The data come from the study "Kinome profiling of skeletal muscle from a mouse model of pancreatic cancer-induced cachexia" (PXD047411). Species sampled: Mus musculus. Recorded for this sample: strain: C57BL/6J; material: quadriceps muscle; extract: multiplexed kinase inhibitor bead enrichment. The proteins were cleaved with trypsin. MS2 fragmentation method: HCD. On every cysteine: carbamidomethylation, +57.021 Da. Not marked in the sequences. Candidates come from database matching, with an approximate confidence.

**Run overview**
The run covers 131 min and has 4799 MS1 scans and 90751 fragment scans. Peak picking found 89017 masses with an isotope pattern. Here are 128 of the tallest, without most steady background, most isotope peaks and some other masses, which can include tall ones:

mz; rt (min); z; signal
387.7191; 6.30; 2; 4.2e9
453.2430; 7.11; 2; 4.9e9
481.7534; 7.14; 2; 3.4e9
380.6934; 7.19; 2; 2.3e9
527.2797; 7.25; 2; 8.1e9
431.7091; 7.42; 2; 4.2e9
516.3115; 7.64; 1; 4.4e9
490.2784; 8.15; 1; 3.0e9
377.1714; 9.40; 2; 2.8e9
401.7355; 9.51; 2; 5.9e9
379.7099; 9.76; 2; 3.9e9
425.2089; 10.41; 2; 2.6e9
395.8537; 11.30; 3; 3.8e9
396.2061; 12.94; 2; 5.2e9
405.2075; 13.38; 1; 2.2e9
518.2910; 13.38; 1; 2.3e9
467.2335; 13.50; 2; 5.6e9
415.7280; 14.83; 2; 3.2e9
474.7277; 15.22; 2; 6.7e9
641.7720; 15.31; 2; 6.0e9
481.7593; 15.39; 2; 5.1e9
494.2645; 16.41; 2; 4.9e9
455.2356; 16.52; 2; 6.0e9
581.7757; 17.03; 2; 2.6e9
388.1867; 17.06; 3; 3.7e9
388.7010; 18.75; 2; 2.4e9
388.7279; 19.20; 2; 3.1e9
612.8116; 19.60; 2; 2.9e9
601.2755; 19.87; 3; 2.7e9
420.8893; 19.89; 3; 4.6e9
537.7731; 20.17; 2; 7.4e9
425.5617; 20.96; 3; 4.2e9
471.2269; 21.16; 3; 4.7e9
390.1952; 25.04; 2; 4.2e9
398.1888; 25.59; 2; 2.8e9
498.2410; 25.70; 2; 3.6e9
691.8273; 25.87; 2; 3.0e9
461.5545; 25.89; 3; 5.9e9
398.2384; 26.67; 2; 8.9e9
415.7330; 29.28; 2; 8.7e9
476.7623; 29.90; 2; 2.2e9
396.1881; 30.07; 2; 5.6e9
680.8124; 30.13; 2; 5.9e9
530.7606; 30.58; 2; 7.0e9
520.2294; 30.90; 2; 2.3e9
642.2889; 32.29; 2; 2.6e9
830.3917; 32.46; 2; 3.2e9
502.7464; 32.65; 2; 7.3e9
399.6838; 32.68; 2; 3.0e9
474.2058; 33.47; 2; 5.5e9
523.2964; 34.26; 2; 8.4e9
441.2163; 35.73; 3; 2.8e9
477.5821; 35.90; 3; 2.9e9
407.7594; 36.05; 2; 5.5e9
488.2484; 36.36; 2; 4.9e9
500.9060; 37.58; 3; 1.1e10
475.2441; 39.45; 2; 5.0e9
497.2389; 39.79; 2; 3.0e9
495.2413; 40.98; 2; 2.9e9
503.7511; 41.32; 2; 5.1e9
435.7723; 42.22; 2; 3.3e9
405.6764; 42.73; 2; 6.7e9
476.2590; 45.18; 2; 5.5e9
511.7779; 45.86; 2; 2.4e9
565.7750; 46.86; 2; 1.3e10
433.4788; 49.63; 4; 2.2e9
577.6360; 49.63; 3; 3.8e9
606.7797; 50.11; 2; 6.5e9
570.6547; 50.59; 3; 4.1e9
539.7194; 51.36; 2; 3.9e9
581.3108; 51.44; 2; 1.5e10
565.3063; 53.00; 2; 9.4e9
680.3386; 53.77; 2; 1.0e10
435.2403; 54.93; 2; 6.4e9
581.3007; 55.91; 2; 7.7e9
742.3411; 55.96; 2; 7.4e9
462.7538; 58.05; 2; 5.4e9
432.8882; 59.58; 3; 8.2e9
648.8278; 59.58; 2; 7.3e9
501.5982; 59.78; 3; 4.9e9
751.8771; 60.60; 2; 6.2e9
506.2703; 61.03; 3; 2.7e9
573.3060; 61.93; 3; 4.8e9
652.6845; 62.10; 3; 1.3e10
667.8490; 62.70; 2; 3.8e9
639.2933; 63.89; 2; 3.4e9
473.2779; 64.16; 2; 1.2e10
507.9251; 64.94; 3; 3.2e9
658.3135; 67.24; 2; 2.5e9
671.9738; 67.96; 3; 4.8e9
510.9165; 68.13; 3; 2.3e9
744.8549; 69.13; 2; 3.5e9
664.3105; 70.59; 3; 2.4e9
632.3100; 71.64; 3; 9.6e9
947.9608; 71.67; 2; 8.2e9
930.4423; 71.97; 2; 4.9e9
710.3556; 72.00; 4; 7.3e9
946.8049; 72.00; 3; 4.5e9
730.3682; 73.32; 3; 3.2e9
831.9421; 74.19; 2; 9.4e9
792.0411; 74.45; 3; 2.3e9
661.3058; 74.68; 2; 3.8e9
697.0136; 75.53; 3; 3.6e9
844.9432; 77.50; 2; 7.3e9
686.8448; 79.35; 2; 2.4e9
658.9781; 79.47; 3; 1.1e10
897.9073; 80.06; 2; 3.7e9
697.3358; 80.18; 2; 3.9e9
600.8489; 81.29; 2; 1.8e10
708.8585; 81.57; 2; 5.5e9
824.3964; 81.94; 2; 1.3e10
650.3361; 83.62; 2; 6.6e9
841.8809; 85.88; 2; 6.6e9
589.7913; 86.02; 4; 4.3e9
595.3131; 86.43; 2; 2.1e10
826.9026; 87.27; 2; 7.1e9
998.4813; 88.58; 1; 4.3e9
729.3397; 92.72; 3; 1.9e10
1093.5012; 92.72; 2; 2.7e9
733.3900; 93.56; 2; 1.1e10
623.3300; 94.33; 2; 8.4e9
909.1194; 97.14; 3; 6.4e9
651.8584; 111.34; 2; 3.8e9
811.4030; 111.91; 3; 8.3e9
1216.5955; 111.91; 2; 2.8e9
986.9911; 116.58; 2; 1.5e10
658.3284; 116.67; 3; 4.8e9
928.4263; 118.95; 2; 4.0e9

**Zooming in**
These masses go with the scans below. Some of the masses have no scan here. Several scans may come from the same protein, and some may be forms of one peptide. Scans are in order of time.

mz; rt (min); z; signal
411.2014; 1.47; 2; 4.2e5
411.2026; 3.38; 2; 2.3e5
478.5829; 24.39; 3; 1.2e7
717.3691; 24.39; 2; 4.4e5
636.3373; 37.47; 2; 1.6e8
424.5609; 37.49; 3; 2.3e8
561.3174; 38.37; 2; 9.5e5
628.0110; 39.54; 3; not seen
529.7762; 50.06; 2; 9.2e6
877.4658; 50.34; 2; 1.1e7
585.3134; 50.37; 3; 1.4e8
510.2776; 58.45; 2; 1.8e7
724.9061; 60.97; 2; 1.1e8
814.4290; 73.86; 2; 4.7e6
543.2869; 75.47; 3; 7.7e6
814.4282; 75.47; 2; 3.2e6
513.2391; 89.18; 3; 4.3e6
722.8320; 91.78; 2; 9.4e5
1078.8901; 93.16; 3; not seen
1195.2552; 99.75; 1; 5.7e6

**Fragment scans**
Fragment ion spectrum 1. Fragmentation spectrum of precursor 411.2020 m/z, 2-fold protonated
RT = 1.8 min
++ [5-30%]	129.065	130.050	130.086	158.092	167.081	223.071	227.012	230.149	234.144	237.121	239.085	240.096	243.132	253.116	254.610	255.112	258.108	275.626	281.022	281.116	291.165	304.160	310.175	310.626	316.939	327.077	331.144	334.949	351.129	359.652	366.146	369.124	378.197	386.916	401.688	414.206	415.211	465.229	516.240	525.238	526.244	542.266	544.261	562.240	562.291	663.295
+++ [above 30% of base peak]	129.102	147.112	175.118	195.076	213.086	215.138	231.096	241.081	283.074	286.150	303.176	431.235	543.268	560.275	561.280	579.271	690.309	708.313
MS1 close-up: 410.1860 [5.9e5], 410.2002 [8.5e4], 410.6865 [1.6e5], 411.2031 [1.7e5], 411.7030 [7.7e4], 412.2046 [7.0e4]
Explained peaks:
147.11 y1
234.14 y2
291.17 y3
378.20 y4
465.23 y5
579.27 y6
708.31 y7
243.13 b2
129.10 y1-H2O
130.09 y1-NH3
562.24 y6-NH3
690.31 y7-H2O
215.14 a2
Ranked matches: {"LENSSGSK": 0.99}

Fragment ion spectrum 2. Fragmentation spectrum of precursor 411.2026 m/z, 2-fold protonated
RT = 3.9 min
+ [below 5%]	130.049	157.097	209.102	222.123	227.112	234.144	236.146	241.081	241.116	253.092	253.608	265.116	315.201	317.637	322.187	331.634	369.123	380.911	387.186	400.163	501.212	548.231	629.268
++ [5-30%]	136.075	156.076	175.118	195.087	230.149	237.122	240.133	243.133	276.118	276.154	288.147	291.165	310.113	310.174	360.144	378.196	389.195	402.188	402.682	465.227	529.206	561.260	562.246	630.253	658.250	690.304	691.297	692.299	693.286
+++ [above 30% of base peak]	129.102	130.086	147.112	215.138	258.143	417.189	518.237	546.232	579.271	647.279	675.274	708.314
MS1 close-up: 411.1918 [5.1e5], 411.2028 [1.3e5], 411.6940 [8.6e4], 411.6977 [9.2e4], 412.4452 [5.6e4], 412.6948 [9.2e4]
The same precursor as scan 1, but 2 min later. Recurring here: scan 1's b2, y1, y2, y3, y4, y5, y6 and y7.
Explained peaks:
147.11 y1
234.14 y2
291.17 y3
378.20 y4
465.23 y5
579.27 y6
708.31 y7
243.13 b2
129.10 y1-H2O
130.09 y1-NH3
561.26 y6-H2O
562.25 y6-NH3
690.30 y7-H2O
215.14 a2
Ranked matches: {"LENSSGSK": 0.99}

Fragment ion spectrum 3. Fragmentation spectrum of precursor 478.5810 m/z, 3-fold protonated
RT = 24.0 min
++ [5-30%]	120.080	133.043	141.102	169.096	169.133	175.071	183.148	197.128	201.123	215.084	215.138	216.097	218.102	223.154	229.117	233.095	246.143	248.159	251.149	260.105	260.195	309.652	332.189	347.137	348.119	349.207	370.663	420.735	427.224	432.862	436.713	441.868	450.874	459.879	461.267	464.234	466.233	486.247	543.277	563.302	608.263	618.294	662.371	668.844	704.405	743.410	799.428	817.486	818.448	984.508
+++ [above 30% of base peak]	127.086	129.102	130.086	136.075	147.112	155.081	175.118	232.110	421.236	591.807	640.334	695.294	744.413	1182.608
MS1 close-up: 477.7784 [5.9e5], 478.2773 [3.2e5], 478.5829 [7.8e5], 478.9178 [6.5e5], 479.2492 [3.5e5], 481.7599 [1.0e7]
Explained peaks:
147.11 y1
248.16 y2
349.21 y3
464.23 y4
563.30 y5
662.37 y6
799.43 y7
984.51 y9
1182.61 y11
591.81 y11++
640.33 y12++
427.22 y12+++
668.84 y13++
155.08 b2
129.10 y1-H2O
130.09 y1-NH3
127.09 a2
618.29 int PPTNAH
Ranked matches: {"PGPPTNAHVVDTTK": 0.99}

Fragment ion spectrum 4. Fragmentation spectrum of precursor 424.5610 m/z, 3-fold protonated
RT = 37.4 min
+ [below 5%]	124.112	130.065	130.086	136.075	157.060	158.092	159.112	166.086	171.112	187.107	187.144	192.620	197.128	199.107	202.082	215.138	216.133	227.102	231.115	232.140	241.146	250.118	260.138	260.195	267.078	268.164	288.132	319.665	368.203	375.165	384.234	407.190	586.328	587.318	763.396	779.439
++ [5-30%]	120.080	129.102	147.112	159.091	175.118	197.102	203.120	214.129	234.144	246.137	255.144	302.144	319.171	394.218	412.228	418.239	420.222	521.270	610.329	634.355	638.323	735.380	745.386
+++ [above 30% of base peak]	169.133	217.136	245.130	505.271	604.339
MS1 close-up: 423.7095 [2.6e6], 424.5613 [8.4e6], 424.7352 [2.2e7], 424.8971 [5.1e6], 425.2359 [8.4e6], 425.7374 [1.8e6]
Explained peaks:
147.11 y1
234.14 y2
420.22 y3
521.27 y4
634.36 y5
763.40 y6
214.13 b2
412.23 b4
255.14 b5++
638.32 b6
319.67 b6++
129.10 y1-H2O
130.09 y1-NH3
216.13 y2-H2O
745.39 y6-H2O
197.10 b2-NH3
394.22 b4-H2O
246.14 b5-H2O++
384.23 a4
610.33 a6
375.17 int TWS
159.09 imm W
Ranked matches: {"GRPTPEITWSK": 0.99}

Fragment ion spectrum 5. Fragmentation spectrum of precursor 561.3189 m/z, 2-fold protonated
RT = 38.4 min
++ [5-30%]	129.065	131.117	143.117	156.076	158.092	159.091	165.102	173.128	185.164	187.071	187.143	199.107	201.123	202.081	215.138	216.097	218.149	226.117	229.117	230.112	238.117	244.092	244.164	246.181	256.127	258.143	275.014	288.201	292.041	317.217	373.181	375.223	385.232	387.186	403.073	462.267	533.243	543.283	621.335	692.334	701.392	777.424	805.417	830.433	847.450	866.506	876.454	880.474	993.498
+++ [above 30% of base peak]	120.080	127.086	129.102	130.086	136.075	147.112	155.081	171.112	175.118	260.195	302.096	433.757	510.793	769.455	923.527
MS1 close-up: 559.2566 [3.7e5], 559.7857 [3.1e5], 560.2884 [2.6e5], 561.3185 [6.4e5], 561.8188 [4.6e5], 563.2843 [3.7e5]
Explained peaks:
147.11 y1
246.18 y2
317.22 y3
769.46 y7
385.23 y7++
866.51 y8
433.76 y8++
923.53 y9
462.27 y9++
510.79 y10++
199.11 b2
256.13 b3
692.33 b7
805.42 b8
876.45 b9
129.10 y1-H2O
130.09 y1-NH3
238.12 b3-H2O
171.11 a2
777.42 a8
621.34 int PPQNLA
Ranked matches: {"TPGPPQNLAVK": 0.99}

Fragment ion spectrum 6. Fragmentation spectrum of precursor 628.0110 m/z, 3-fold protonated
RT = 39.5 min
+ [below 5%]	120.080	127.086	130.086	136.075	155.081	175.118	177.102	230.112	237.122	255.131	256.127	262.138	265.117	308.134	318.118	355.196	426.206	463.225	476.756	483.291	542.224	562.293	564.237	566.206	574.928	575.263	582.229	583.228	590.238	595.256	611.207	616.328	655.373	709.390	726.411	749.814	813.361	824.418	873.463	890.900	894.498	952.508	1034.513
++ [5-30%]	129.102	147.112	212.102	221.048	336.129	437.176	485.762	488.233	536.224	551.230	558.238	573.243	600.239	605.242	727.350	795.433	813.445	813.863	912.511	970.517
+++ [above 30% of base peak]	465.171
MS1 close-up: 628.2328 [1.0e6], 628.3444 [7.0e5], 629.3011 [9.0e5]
Explained peaks:
147.11 y1
262.14 y2
488.23 y4
616.33 y5
873.46 y8
970.52 y9
485.76 y9++
655.37 b7
726.41 b8
813.45 b9
912.51 b10
129.10 y1-H2O
130.09 y1-NH3
952.51 y9-H2O
476.76 y9-H2O++
709.39 b8-NH3
355.20 b8-NH3++
795.43 b9-H2O
894.50 b10-H2O
212.10 int AAS-H2O
230.11 int AAS
256.13 int PGT
483.29 int PGTVK
Ranked matches: {"KVGLGEAASVPGTVKPEDK": 0.99}

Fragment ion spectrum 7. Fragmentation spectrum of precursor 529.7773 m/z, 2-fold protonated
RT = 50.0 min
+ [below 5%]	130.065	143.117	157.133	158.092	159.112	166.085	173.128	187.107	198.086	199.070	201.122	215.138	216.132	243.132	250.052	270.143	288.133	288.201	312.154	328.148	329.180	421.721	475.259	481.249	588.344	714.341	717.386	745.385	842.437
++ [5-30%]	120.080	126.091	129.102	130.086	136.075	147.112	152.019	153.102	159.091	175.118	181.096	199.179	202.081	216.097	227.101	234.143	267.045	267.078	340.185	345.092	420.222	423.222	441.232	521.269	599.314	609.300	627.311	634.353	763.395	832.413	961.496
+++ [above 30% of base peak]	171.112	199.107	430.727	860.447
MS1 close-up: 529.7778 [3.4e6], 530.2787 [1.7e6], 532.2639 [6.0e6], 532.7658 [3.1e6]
Relative to scan 4, the neutral mass is about 213.12 Da lighter. Recurring here: scan 4's y1, y2, y3, y4, y5 and y6. Shifted by that mass: scan 4's b4 to 199.11 (b2 here).
Explained peaks:
147.11 y1
234.14 y2
420.22 y3
521.27 y4
634.35 y5
763.40 y6
860.45 y7
430.73 y7++
961.50 y8
481.25 y8++
199.11 b2
129.10 y1-H2O
130.09 y1-NH3
216.13 y2-H2O
745.39 y6-H2O
842.44 y7-H2O
421.72 y7-H2O++
181.10 b2-H2O
171.11 a2
215.14 int IT
227.10 int PE
243.13 int EI
288.13 int TW
328.15 int TPE
340.19 int PEI
441.23 int TPEI
627.31 int PEITW
714.34 int PEITWS
159.09 imm W
Ranked matches: {"PTPEITWSK": 0.99}

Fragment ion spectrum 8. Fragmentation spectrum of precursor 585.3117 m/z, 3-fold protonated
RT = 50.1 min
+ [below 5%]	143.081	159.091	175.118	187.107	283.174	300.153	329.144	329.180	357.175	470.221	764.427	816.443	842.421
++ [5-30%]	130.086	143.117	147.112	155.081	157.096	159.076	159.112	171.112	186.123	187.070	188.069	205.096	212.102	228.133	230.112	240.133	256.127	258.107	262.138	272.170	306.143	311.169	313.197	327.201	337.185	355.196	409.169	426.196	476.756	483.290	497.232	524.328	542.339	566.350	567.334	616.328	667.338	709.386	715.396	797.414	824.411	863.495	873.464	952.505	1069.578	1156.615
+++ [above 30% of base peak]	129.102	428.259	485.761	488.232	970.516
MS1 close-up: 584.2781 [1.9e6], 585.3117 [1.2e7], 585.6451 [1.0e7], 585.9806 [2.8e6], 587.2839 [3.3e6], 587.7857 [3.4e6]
Against scan 6, this peptide measures about 128.10 Da lighter. The peaks in common include scan 6's y1, y2, y4, y5, y8, y9 and y9++.
Explained peaks:
147.11 y1
262.14 y2
488.23 y4
616.33 y5
715.40 y6
816.44 y7
873.46 y8
970.52 y9
485.76 y9++
1069.58 y10
1156.62 y11
157.10 b2
327.20 b4
130.09 y1-NH3
470.22 y4-H2O
300.15 y5-NH3++
952.51 y9-H2O
476.76 y9-H2O++
667.34 b8-H2O
129.10 a2
143.08 int AA
143.12 int GL-CO
155.08 int PG
159.08 int AS
159.11 int SV-CO
171.11 int GL
187.07 int GE
187.11 int SV
212.10 int AAS-H2O
228.13 int GLG
230.11 int AAS
256.13 int PGT
258.11 int GEA
329.14 int GEAA
329.18 int AASV
337.19 int KPE-H2O
355.20 int KPE
357.18 int GLGE
483.29 int PGTVK
Ranked matches: {"VGLGEAASVPGTVKPEDK": 0.99}

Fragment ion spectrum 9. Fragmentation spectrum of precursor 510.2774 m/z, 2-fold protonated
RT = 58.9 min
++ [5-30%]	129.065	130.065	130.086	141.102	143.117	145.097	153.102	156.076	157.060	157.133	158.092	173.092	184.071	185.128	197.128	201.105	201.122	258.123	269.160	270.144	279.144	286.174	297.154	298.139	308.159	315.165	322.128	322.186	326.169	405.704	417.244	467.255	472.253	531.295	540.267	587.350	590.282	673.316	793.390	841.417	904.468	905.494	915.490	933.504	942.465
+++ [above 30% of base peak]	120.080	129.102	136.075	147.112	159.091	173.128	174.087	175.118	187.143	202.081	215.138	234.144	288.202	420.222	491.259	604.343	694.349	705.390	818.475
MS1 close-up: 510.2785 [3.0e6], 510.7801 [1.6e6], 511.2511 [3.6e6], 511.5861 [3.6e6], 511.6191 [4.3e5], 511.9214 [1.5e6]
Explained peaks:
147.11 y1
234.14 y2
420.22 y3
491.26 y4
604.34 y5
705.39 y6
818.48 y7
202.08 b2
315.17 b3
129.10 y1-H2O
130.09 y1-NH3
184.07 b2-H2O
297.15 b3-H2O
298.14 b3-NH3
174.09 a2
286.17 int TLA
472.25 int TLAW
159.09 imm W
Ranked matches: {"NSITLAWSK": 0.99}

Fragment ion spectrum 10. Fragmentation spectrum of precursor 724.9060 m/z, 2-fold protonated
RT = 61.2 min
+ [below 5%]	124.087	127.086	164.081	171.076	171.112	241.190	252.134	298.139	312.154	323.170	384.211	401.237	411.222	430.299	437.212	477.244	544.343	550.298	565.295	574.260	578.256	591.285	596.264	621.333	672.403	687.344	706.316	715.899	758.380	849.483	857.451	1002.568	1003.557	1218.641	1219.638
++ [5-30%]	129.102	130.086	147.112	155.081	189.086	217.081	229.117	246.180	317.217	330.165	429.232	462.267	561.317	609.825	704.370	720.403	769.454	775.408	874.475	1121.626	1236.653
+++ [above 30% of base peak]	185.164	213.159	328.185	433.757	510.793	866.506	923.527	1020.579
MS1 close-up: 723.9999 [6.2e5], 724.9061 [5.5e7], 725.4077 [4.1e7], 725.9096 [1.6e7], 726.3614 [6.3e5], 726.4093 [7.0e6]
Against scan 5, this peptide measures about 327.17 Da heavier. Shared peaks include scan 5's y2, y3, y7, y8, y8++, y9, y9++ and y10++.
Explained peaks:
147.11 y1
246.18 y2
317.22 y3
430.30 y4
544.34 y5
672.40 y6
769.45 y7
866.51 y8
433.76 y8++
923.53 y9
462.27 y9++
1020.58 y10
510.79 y10++
1121.63 y11
561.32 y11++
1236.65 y12
213.16 b2
328.19 b3
429.23 b4
129.10 y1-H2O
130.09 y1-NH3
849.48 y8-NH3
1003.56 y10-NH3
1218.64 y12-H2O
609.83 y12-H2O++
411.22 b4-H2O
565.30 b6-H2O
185.16 a2
401.24 a4
715.90 parent-H2O++
127.09 int PG-CO
155.08 int PG
171.11 int AV
189.09 int DT-CO
217.08 int DT
229.12 int LD
252.13 int PGP
312.15 int LDT-H2O
323.17 int PPQ
330.17 int LDT
437.21 int PPQN
477.24 int PGPPQ
550.30 int PPQNL
591.29 int PGPPQN
621.33 int PPQNLA
1219.64 y12-H2O M+1
Ranked matches: {"VLDTPGPPQNLAVK": 0.99}

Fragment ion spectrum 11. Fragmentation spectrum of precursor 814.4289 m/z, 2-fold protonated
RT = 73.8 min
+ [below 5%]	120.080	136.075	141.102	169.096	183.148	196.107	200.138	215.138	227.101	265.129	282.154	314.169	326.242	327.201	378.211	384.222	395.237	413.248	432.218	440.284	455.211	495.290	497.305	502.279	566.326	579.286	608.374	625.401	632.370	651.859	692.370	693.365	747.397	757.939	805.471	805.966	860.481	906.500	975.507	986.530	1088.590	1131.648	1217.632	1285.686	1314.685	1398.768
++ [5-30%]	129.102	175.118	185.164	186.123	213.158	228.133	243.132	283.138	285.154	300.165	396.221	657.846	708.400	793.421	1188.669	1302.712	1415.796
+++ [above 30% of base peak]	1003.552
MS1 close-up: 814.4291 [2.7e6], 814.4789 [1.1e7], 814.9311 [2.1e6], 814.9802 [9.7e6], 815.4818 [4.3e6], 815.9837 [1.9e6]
Explained peaks:
632.37 y5
747.40 y6
860.48 y7
975.51 y8
1088.59 y9
1217.63 y10
1314.69 y11
657.85 y11++
693.37 y12++
243.13 b2
314.17 b3
129.10 y1-H2O
215.14 a2
Ranked matches: {"LEAPELDLDSELRK": 0.90}
Likely also present: LVINGKPITIFQER, charge 2, m/z 814.48; its peaks: y1 175.12, b2 213.16, b3 326.24, y3 432.22, b4 440.28, b5 497.31, y4 579.29, b6 625.40, y5 692.37, y6 793.42, y7 906.50, y8 1003.55, y9 1131.65, y10 1188.67, y11 1302.71, y12 1415.80

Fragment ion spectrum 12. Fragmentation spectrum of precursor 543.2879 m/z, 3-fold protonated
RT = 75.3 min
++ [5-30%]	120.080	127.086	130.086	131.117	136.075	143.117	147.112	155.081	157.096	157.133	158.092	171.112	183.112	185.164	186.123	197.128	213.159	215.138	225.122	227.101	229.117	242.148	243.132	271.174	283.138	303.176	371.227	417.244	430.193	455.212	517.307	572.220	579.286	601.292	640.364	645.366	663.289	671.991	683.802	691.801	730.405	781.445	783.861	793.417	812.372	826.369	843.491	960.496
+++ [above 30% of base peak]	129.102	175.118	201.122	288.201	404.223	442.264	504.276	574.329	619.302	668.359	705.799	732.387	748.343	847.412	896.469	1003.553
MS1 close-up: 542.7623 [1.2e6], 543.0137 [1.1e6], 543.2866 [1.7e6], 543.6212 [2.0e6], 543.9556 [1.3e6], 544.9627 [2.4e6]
Explained peaks:
175.12 y1
288.20 y2
417.24 y3
504.28 y4
619.30 y5
732.39 y6
847.41 y7
960.50 y8
371.23 b3
442.26 b4
668.36 b6
781.45 b7
896.47 b8
158.09 y1-NH3
271.17 y2-NH3
601.29 y5-H2O
640.36 a6
455.21 int PELD
Ranked matches: {"KLEAPELDLDSELR": 0.99}

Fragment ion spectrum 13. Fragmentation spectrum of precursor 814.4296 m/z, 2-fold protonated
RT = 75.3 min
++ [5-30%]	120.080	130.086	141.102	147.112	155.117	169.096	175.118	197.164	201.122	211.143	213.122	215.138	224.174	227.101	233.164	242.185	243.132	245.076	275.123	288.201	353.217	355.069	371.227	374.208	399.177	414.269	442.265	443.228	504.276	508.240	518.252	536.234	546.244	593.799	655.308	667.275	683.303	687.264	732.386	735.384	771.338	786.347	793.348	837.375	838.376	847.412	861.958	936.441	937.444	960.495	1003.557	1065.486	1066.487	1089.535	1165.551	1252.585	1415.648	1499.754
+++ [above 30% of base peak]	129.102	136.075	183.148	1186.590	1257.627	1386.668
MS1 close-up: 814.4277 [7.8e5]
The same neutral mass as scan 12, in a different charge state and at about the same time. The peaks in common include that scan's b3, b4, y1, y2, y4, y6, y7 and y8.
Explained peaks:
175.12 y1
288.20 y2
504.28 y4
732.39 y6
847.41 y7
960.50 y8
1089.54 y9
1186.59 y10
593.80 y10++
1257.63 y11
1386.67 y12
1499.75 y13
242.19 b2
371.23 b3
442.27 b4
224.17 b2-H2O
353.22 b3-H2O
414.27 a4
Ranked matches: {"KLEAPELDLDSELR": 0.99}

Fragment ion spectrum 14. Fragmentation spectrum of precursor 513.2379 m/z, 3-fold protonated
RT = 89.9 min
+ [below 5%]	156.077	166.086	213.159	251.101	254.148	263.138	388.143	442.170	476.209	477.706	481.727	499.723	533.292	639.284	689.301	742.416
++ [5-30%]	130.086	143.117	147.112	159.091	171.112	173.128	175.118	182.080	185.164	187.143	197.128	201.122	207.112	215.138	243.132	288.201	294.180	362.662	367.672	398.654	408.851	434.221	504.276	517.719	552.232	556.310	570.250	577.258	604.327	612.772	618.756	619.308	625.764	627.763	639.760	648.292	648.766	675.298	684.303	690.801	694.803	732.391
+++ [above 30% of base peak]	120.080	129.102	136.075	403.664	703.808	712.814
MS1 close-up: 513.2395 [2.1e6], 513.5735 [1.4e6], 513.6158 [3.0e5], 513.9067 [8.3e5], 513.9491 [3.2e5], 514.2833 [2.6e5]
Relative to scan 12, the neutral mass is about 90.15 Da lighter. Shared peaks include that scan's y1, y2, y4, y5 and y6.
Explained peaks:
175.12 y1
288.20 y2
504.28 y4
619.31 y5
732.39 y6
499.72 y8++
612.77 y10++
408.85 y10+++
648.29 y11++
712.81 y12++
243.13 b2
639.28 y11-H2O++
703.81 y12-H2O++
215.14 a2
Ranked matches: {"LEAPELDLDSELR with a calcium ion in place of two protons (+37.947 Da) (unlocalised)": 0.90}

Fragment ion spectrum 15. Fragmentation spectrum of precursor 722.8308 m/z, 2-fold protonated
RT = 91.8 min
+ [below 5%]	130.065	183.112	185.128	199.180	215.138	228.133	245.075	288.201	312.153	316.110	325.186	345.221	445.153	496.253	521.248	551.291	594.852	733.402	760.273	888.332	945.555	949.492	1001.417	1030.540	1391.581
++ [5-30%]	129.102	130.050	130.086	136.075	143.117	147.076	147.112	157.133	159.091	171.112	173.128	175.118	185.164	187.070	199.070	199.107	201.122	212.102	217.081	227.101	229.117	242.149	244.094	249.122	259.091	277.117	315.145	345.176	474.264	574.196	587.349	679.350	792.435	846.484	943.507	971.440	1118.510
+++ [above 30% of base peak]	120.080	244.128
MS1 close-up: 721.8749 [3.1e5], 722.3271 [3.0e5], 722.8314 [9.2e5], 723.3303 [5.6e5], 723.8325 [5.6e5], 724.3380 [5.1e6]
Explained peaks:
147.08 y1
244.13 y2
345.18 y3
187.07 b2
316.11 b3
445.15 b4
574.20 b5
760.27 b6
888.33 b7
1001.42 b8
130.05 y1-NH3
227.10 y2-NH3
159.09 imm W
Ranked matches: {"ADEEEWQIVTPQ": 0.99}

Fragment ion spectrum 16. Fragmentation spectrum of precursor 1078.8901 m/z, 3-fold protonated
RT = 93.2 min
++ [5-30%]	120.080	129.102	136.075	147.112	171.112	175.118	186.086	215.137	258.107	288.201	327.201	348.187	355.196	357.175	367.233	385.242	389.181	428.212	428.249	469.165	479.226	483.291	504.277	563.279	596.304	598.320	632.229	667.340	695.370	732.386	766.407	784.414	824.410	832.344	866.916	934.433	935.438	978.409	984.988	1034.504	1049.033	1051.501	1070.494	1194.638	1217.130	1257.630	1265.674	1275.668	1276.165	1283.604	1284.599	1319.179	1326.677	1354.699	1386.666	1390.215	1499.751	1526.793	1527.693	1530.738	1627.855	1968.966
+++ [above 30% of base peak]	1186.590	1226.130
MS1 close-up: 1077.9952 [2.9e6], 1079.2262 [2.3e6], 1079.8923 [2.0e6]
Relative to scan 8, the neutral mass is about 1480.74 Da heavier. Shared peaks include that scan's b4. Shifted by that mass, divided by the ion's charge: scan 8's y1 to 1627.86 (y14 here), y4 to 1968.97 (y17 here), y9++ to 1226.13 (y22++ here).
Explained peaks:
175.12 y1
288.20 y2
504.28 y4
732.39 y6
1186.59 y10
1257.63 y11
1386.67 y12
1499.75 y13
1627.86 y14
1968.97 y17
984.99 y17++
1049.03 y18++
1226.13 y22++
1275.67 y23++
1319.18 y24++
1354.70 y25++
1390.22 y26++
327.20 b4
598.32 b7
784.41 b9
1194.64 b24++
1217.13 y22-H2O++
667.34 b8-H2O
766.41 b9-H2O
129.10 a2
171.11 int GL
258.11 int GEA
355.20 int KPE
357.18 int GLGE
483.29 int PGTVK
1276.17 y23++ M+1
Ranked matches: {"VGLGEAASVPGTVKPEDKLEAPELDLDSELR": 0.99}

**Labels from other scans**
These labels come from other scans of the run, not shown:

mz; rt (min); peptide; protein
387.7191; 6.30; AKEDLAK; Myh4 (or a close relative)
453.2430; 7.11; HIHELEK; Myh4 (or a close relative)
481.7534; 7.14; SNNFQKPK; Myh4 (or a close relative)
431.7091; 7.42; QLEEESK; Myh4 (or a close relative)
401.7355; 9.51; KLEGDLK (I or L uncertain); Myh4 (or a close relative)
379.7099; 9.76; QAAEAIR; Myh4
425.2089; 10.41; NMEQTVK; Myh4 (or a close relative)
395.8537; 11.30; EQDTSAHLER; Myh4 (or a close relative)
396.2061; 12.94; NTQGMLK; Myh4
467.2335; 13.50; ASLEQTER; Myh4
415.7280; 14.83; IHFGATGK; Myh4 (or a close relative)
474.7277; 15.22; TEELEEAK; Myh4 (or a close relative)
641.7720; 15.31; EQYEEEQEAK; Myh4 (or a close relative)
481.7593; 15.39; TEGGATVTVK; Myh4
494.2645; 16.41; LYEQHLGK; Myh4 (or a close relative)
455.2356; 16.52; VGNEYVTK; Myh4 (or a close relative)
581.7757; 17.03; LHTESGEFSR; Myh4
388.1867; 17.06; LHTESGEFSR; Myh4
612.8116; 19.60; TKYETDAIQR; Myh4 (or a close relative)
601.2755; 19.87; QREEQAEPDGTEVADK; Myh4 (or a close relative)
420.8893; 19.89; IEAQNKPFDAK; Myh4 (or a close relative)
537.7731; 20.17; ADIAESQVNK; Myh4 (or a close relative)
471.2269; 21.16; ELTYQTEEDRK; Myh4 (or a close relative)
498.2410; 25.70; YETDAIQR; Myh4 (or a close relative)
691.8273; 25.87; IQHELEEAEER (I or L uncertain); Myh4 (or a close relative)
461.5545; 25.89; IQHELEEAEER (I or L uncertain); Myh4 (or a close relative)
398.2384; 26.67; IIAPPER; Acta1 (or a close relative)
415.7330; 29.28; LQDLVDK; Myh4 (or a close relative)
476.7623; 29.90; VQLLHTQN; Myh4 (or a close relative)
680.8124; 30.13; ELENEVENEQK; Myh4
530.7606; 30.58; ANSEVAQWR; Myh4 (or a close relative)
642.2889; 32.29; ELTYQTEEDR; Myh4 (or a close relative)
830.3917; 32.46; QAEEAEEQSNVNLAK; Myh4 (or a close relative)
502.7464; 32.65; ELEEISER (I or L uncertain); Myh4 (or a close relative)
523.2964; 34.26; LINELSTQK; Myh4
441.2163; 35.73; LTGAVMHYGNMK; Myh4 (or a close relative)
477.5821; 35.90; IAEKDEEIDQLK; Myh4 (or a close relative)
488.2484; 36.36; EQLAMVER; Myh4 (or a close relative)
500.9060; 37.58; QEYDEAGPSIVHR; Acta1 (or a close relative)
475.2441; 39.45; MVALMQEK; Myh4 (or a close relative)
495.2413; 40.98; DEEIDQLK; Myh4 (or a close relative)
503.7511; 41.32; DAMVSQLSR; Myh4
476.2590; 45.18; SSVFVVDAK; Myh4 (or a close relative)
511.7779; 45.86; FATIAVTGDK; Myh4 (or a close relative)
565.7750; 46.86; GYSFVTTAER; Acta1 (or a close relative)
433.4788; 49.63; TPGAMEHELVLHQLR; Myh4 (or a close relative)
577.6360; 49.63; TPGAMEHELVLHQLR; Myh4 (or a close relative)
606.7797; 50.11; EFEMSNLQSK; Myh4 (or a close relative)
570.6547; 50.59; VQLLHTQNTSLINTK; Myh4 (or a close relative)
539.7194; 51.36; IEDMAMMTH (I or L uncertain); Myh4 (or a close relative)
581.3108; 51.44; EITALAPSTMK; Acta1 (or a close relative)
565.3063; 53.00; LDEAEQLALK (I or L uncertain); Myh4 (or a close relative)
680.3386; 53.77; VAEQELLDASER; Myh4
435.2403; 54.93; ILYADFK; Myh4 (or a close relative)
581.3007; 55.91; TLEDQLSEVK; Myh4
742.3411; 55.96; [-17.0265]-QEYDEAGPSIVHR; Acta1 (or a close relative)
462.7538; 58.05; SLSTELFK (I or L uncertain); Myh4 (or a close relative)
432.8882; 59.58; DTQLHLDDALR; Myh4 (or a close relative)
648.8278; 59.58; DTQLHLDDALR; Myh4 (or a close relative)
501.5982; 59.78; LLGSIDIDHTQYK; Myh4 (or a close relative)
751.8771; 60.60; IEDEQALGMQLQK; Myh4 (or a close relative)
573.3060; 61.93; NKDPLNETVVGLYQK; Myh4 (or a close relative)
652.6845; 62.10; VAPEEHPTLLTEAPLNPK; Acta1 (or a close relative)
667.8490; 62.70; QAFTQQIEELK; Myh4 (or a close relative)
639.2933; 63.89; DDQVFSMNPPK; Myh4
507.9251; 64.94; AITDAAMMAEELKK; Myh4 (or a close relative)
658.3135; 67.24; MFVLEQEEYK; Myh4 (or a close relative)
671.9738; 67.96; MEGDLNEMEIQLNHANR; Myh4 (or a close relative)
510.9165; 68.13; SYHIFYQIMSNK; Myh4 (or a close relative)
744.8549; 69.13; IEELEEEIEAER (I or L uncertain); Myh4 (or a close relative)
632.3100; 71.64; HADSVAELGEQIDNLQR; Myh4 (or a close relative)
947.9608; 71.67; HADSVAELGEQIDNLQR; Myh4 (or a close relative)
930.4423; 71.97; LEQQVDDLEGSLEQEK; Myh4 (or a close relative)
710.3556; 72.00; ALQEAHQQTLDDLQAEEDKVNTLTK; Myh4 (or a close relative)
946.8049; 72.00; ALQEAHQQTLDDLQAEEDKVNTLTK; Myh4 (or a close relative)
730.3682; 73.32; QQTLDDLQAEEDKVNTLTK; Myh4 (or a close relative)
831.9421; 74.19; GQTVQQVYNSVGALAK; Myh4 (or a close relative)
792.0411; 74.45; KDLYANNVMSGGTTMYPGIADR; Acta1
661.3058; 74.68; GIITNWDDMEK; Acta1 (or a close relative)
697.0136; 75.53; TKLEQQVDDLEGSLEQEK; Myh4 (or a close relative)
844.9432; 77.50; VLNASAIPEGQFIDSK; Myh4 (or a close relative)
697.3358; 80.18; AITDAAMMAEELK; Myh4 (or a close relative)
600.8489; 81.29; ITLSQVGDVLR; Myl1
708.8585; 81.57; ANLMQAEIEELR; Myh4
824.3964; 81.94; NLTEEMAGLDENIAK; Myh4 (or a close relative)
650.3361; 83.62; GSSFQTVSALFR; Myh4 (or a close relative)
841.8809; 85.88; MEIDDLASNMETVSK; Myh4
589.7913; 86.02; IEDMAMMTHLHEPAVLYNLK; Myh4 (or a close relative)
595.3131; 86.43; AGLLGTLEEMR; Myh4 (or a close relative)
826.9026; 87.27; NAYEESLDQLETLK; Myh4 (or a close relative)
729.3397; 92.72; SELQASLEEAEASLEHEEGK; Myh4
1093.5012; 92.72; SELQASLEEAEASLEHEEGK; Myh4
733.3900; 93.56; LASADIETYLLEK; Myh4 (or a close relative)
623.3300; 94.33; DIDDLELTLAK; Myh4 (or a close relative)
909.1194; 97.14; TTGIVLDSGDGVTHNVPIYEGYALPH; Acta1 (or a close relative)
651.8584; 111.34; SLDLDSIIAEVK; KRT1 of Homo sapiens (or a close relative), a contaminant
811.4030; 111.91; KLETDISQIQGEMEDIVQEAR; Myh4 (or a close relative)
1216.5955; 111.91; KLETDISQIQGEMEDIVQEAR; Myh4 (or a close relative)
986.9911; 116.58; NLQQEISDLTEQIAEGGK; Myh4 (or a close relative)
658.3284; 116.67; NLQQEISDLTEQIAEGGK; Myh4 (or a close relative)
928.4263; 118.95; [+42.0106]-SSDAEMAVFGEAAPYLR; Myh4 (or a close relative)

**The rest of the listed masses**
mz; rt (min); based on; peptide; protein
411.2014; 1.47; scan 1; LENSSGSK; Ttn
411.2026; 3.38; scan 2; LENSSGSK; Ttn
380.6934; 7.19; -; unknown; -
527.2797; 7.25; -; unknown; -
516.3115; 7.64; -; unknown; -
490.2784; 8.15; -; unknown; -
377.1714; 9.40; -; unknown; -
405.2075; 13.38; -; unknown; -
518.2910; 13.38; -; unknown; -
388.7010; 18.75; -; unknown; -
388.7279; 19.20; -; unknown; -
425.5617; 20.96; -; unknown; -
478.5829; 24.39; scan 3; PGPPTNAHVVDTTK; Ttn
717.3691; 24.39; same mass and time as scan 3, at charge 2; PGPPTNAHVVDTTK; Ttn
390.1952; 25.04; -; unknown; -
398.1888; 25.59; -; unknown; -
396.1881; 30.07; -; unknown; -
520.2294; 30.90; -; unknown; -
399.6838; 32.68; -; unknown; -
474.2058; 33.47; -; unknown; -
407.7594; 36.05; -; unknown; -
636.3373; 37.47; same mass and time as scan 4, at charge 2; GRPTPEITWSK; Ttn
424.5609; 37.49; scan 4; GRPTPEITWSK; Ttn
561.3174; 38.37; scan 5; TPGPPQNLAVK; Ttn
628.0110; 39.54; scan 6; KVGLGEAASVPGTVKPEDK; Ttn
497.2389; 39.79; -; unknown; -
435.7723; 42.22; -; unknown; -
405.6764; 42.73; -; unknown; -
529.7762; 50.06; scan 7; PTPEITWSK; Ttn
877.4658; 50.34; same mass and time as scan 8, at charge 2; VGLGEAASVPGTVKPEDK; Ttn
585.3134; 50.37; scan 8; VGLGEAASVPGTVKPEDK; Ttn
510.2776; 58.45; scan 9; NSITLAWSK; Ttn
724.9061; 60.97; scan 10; VLDTPGPPQNLAVK; Ttn
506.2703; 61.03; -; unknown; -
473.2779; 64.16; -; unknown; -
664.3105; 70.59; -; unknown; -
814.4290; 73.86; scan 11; LEAPELDLDSELRK; Ttn
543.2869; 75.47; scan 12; KLEAPELDLDSELR; Ttn
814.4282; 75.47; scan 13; KLEAPELDLDSELR; Ttn
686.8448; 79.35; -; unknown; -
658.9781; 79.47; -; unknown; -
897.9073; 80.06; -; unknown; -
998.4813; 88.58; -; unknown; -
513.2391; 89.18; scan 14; LEAPELDLDSELR with a calcium ion in place of two protons (+37.947 Da); the site is not settled; Ttn
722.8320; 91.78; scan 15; ADEEEWQIVTPQ; Ttn
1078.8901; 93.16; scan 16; VGLGEAASVPGTVKPEDKLEAPELDLDSELR; Ttn
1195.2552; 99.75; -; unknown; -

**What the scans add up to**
- Scans 1, 2, 3, 4, 5, 6, 7, 8, 9, 10, 11, 12, 13, 14, 15 and 16: 14 peptides of Titin (Ttn, A2ASS6). These scans cover residues 25709-25731, 25750-25761, 25789-25821, 25839-25849, 25886-25893 and 25901-25914 of its 35213 residues.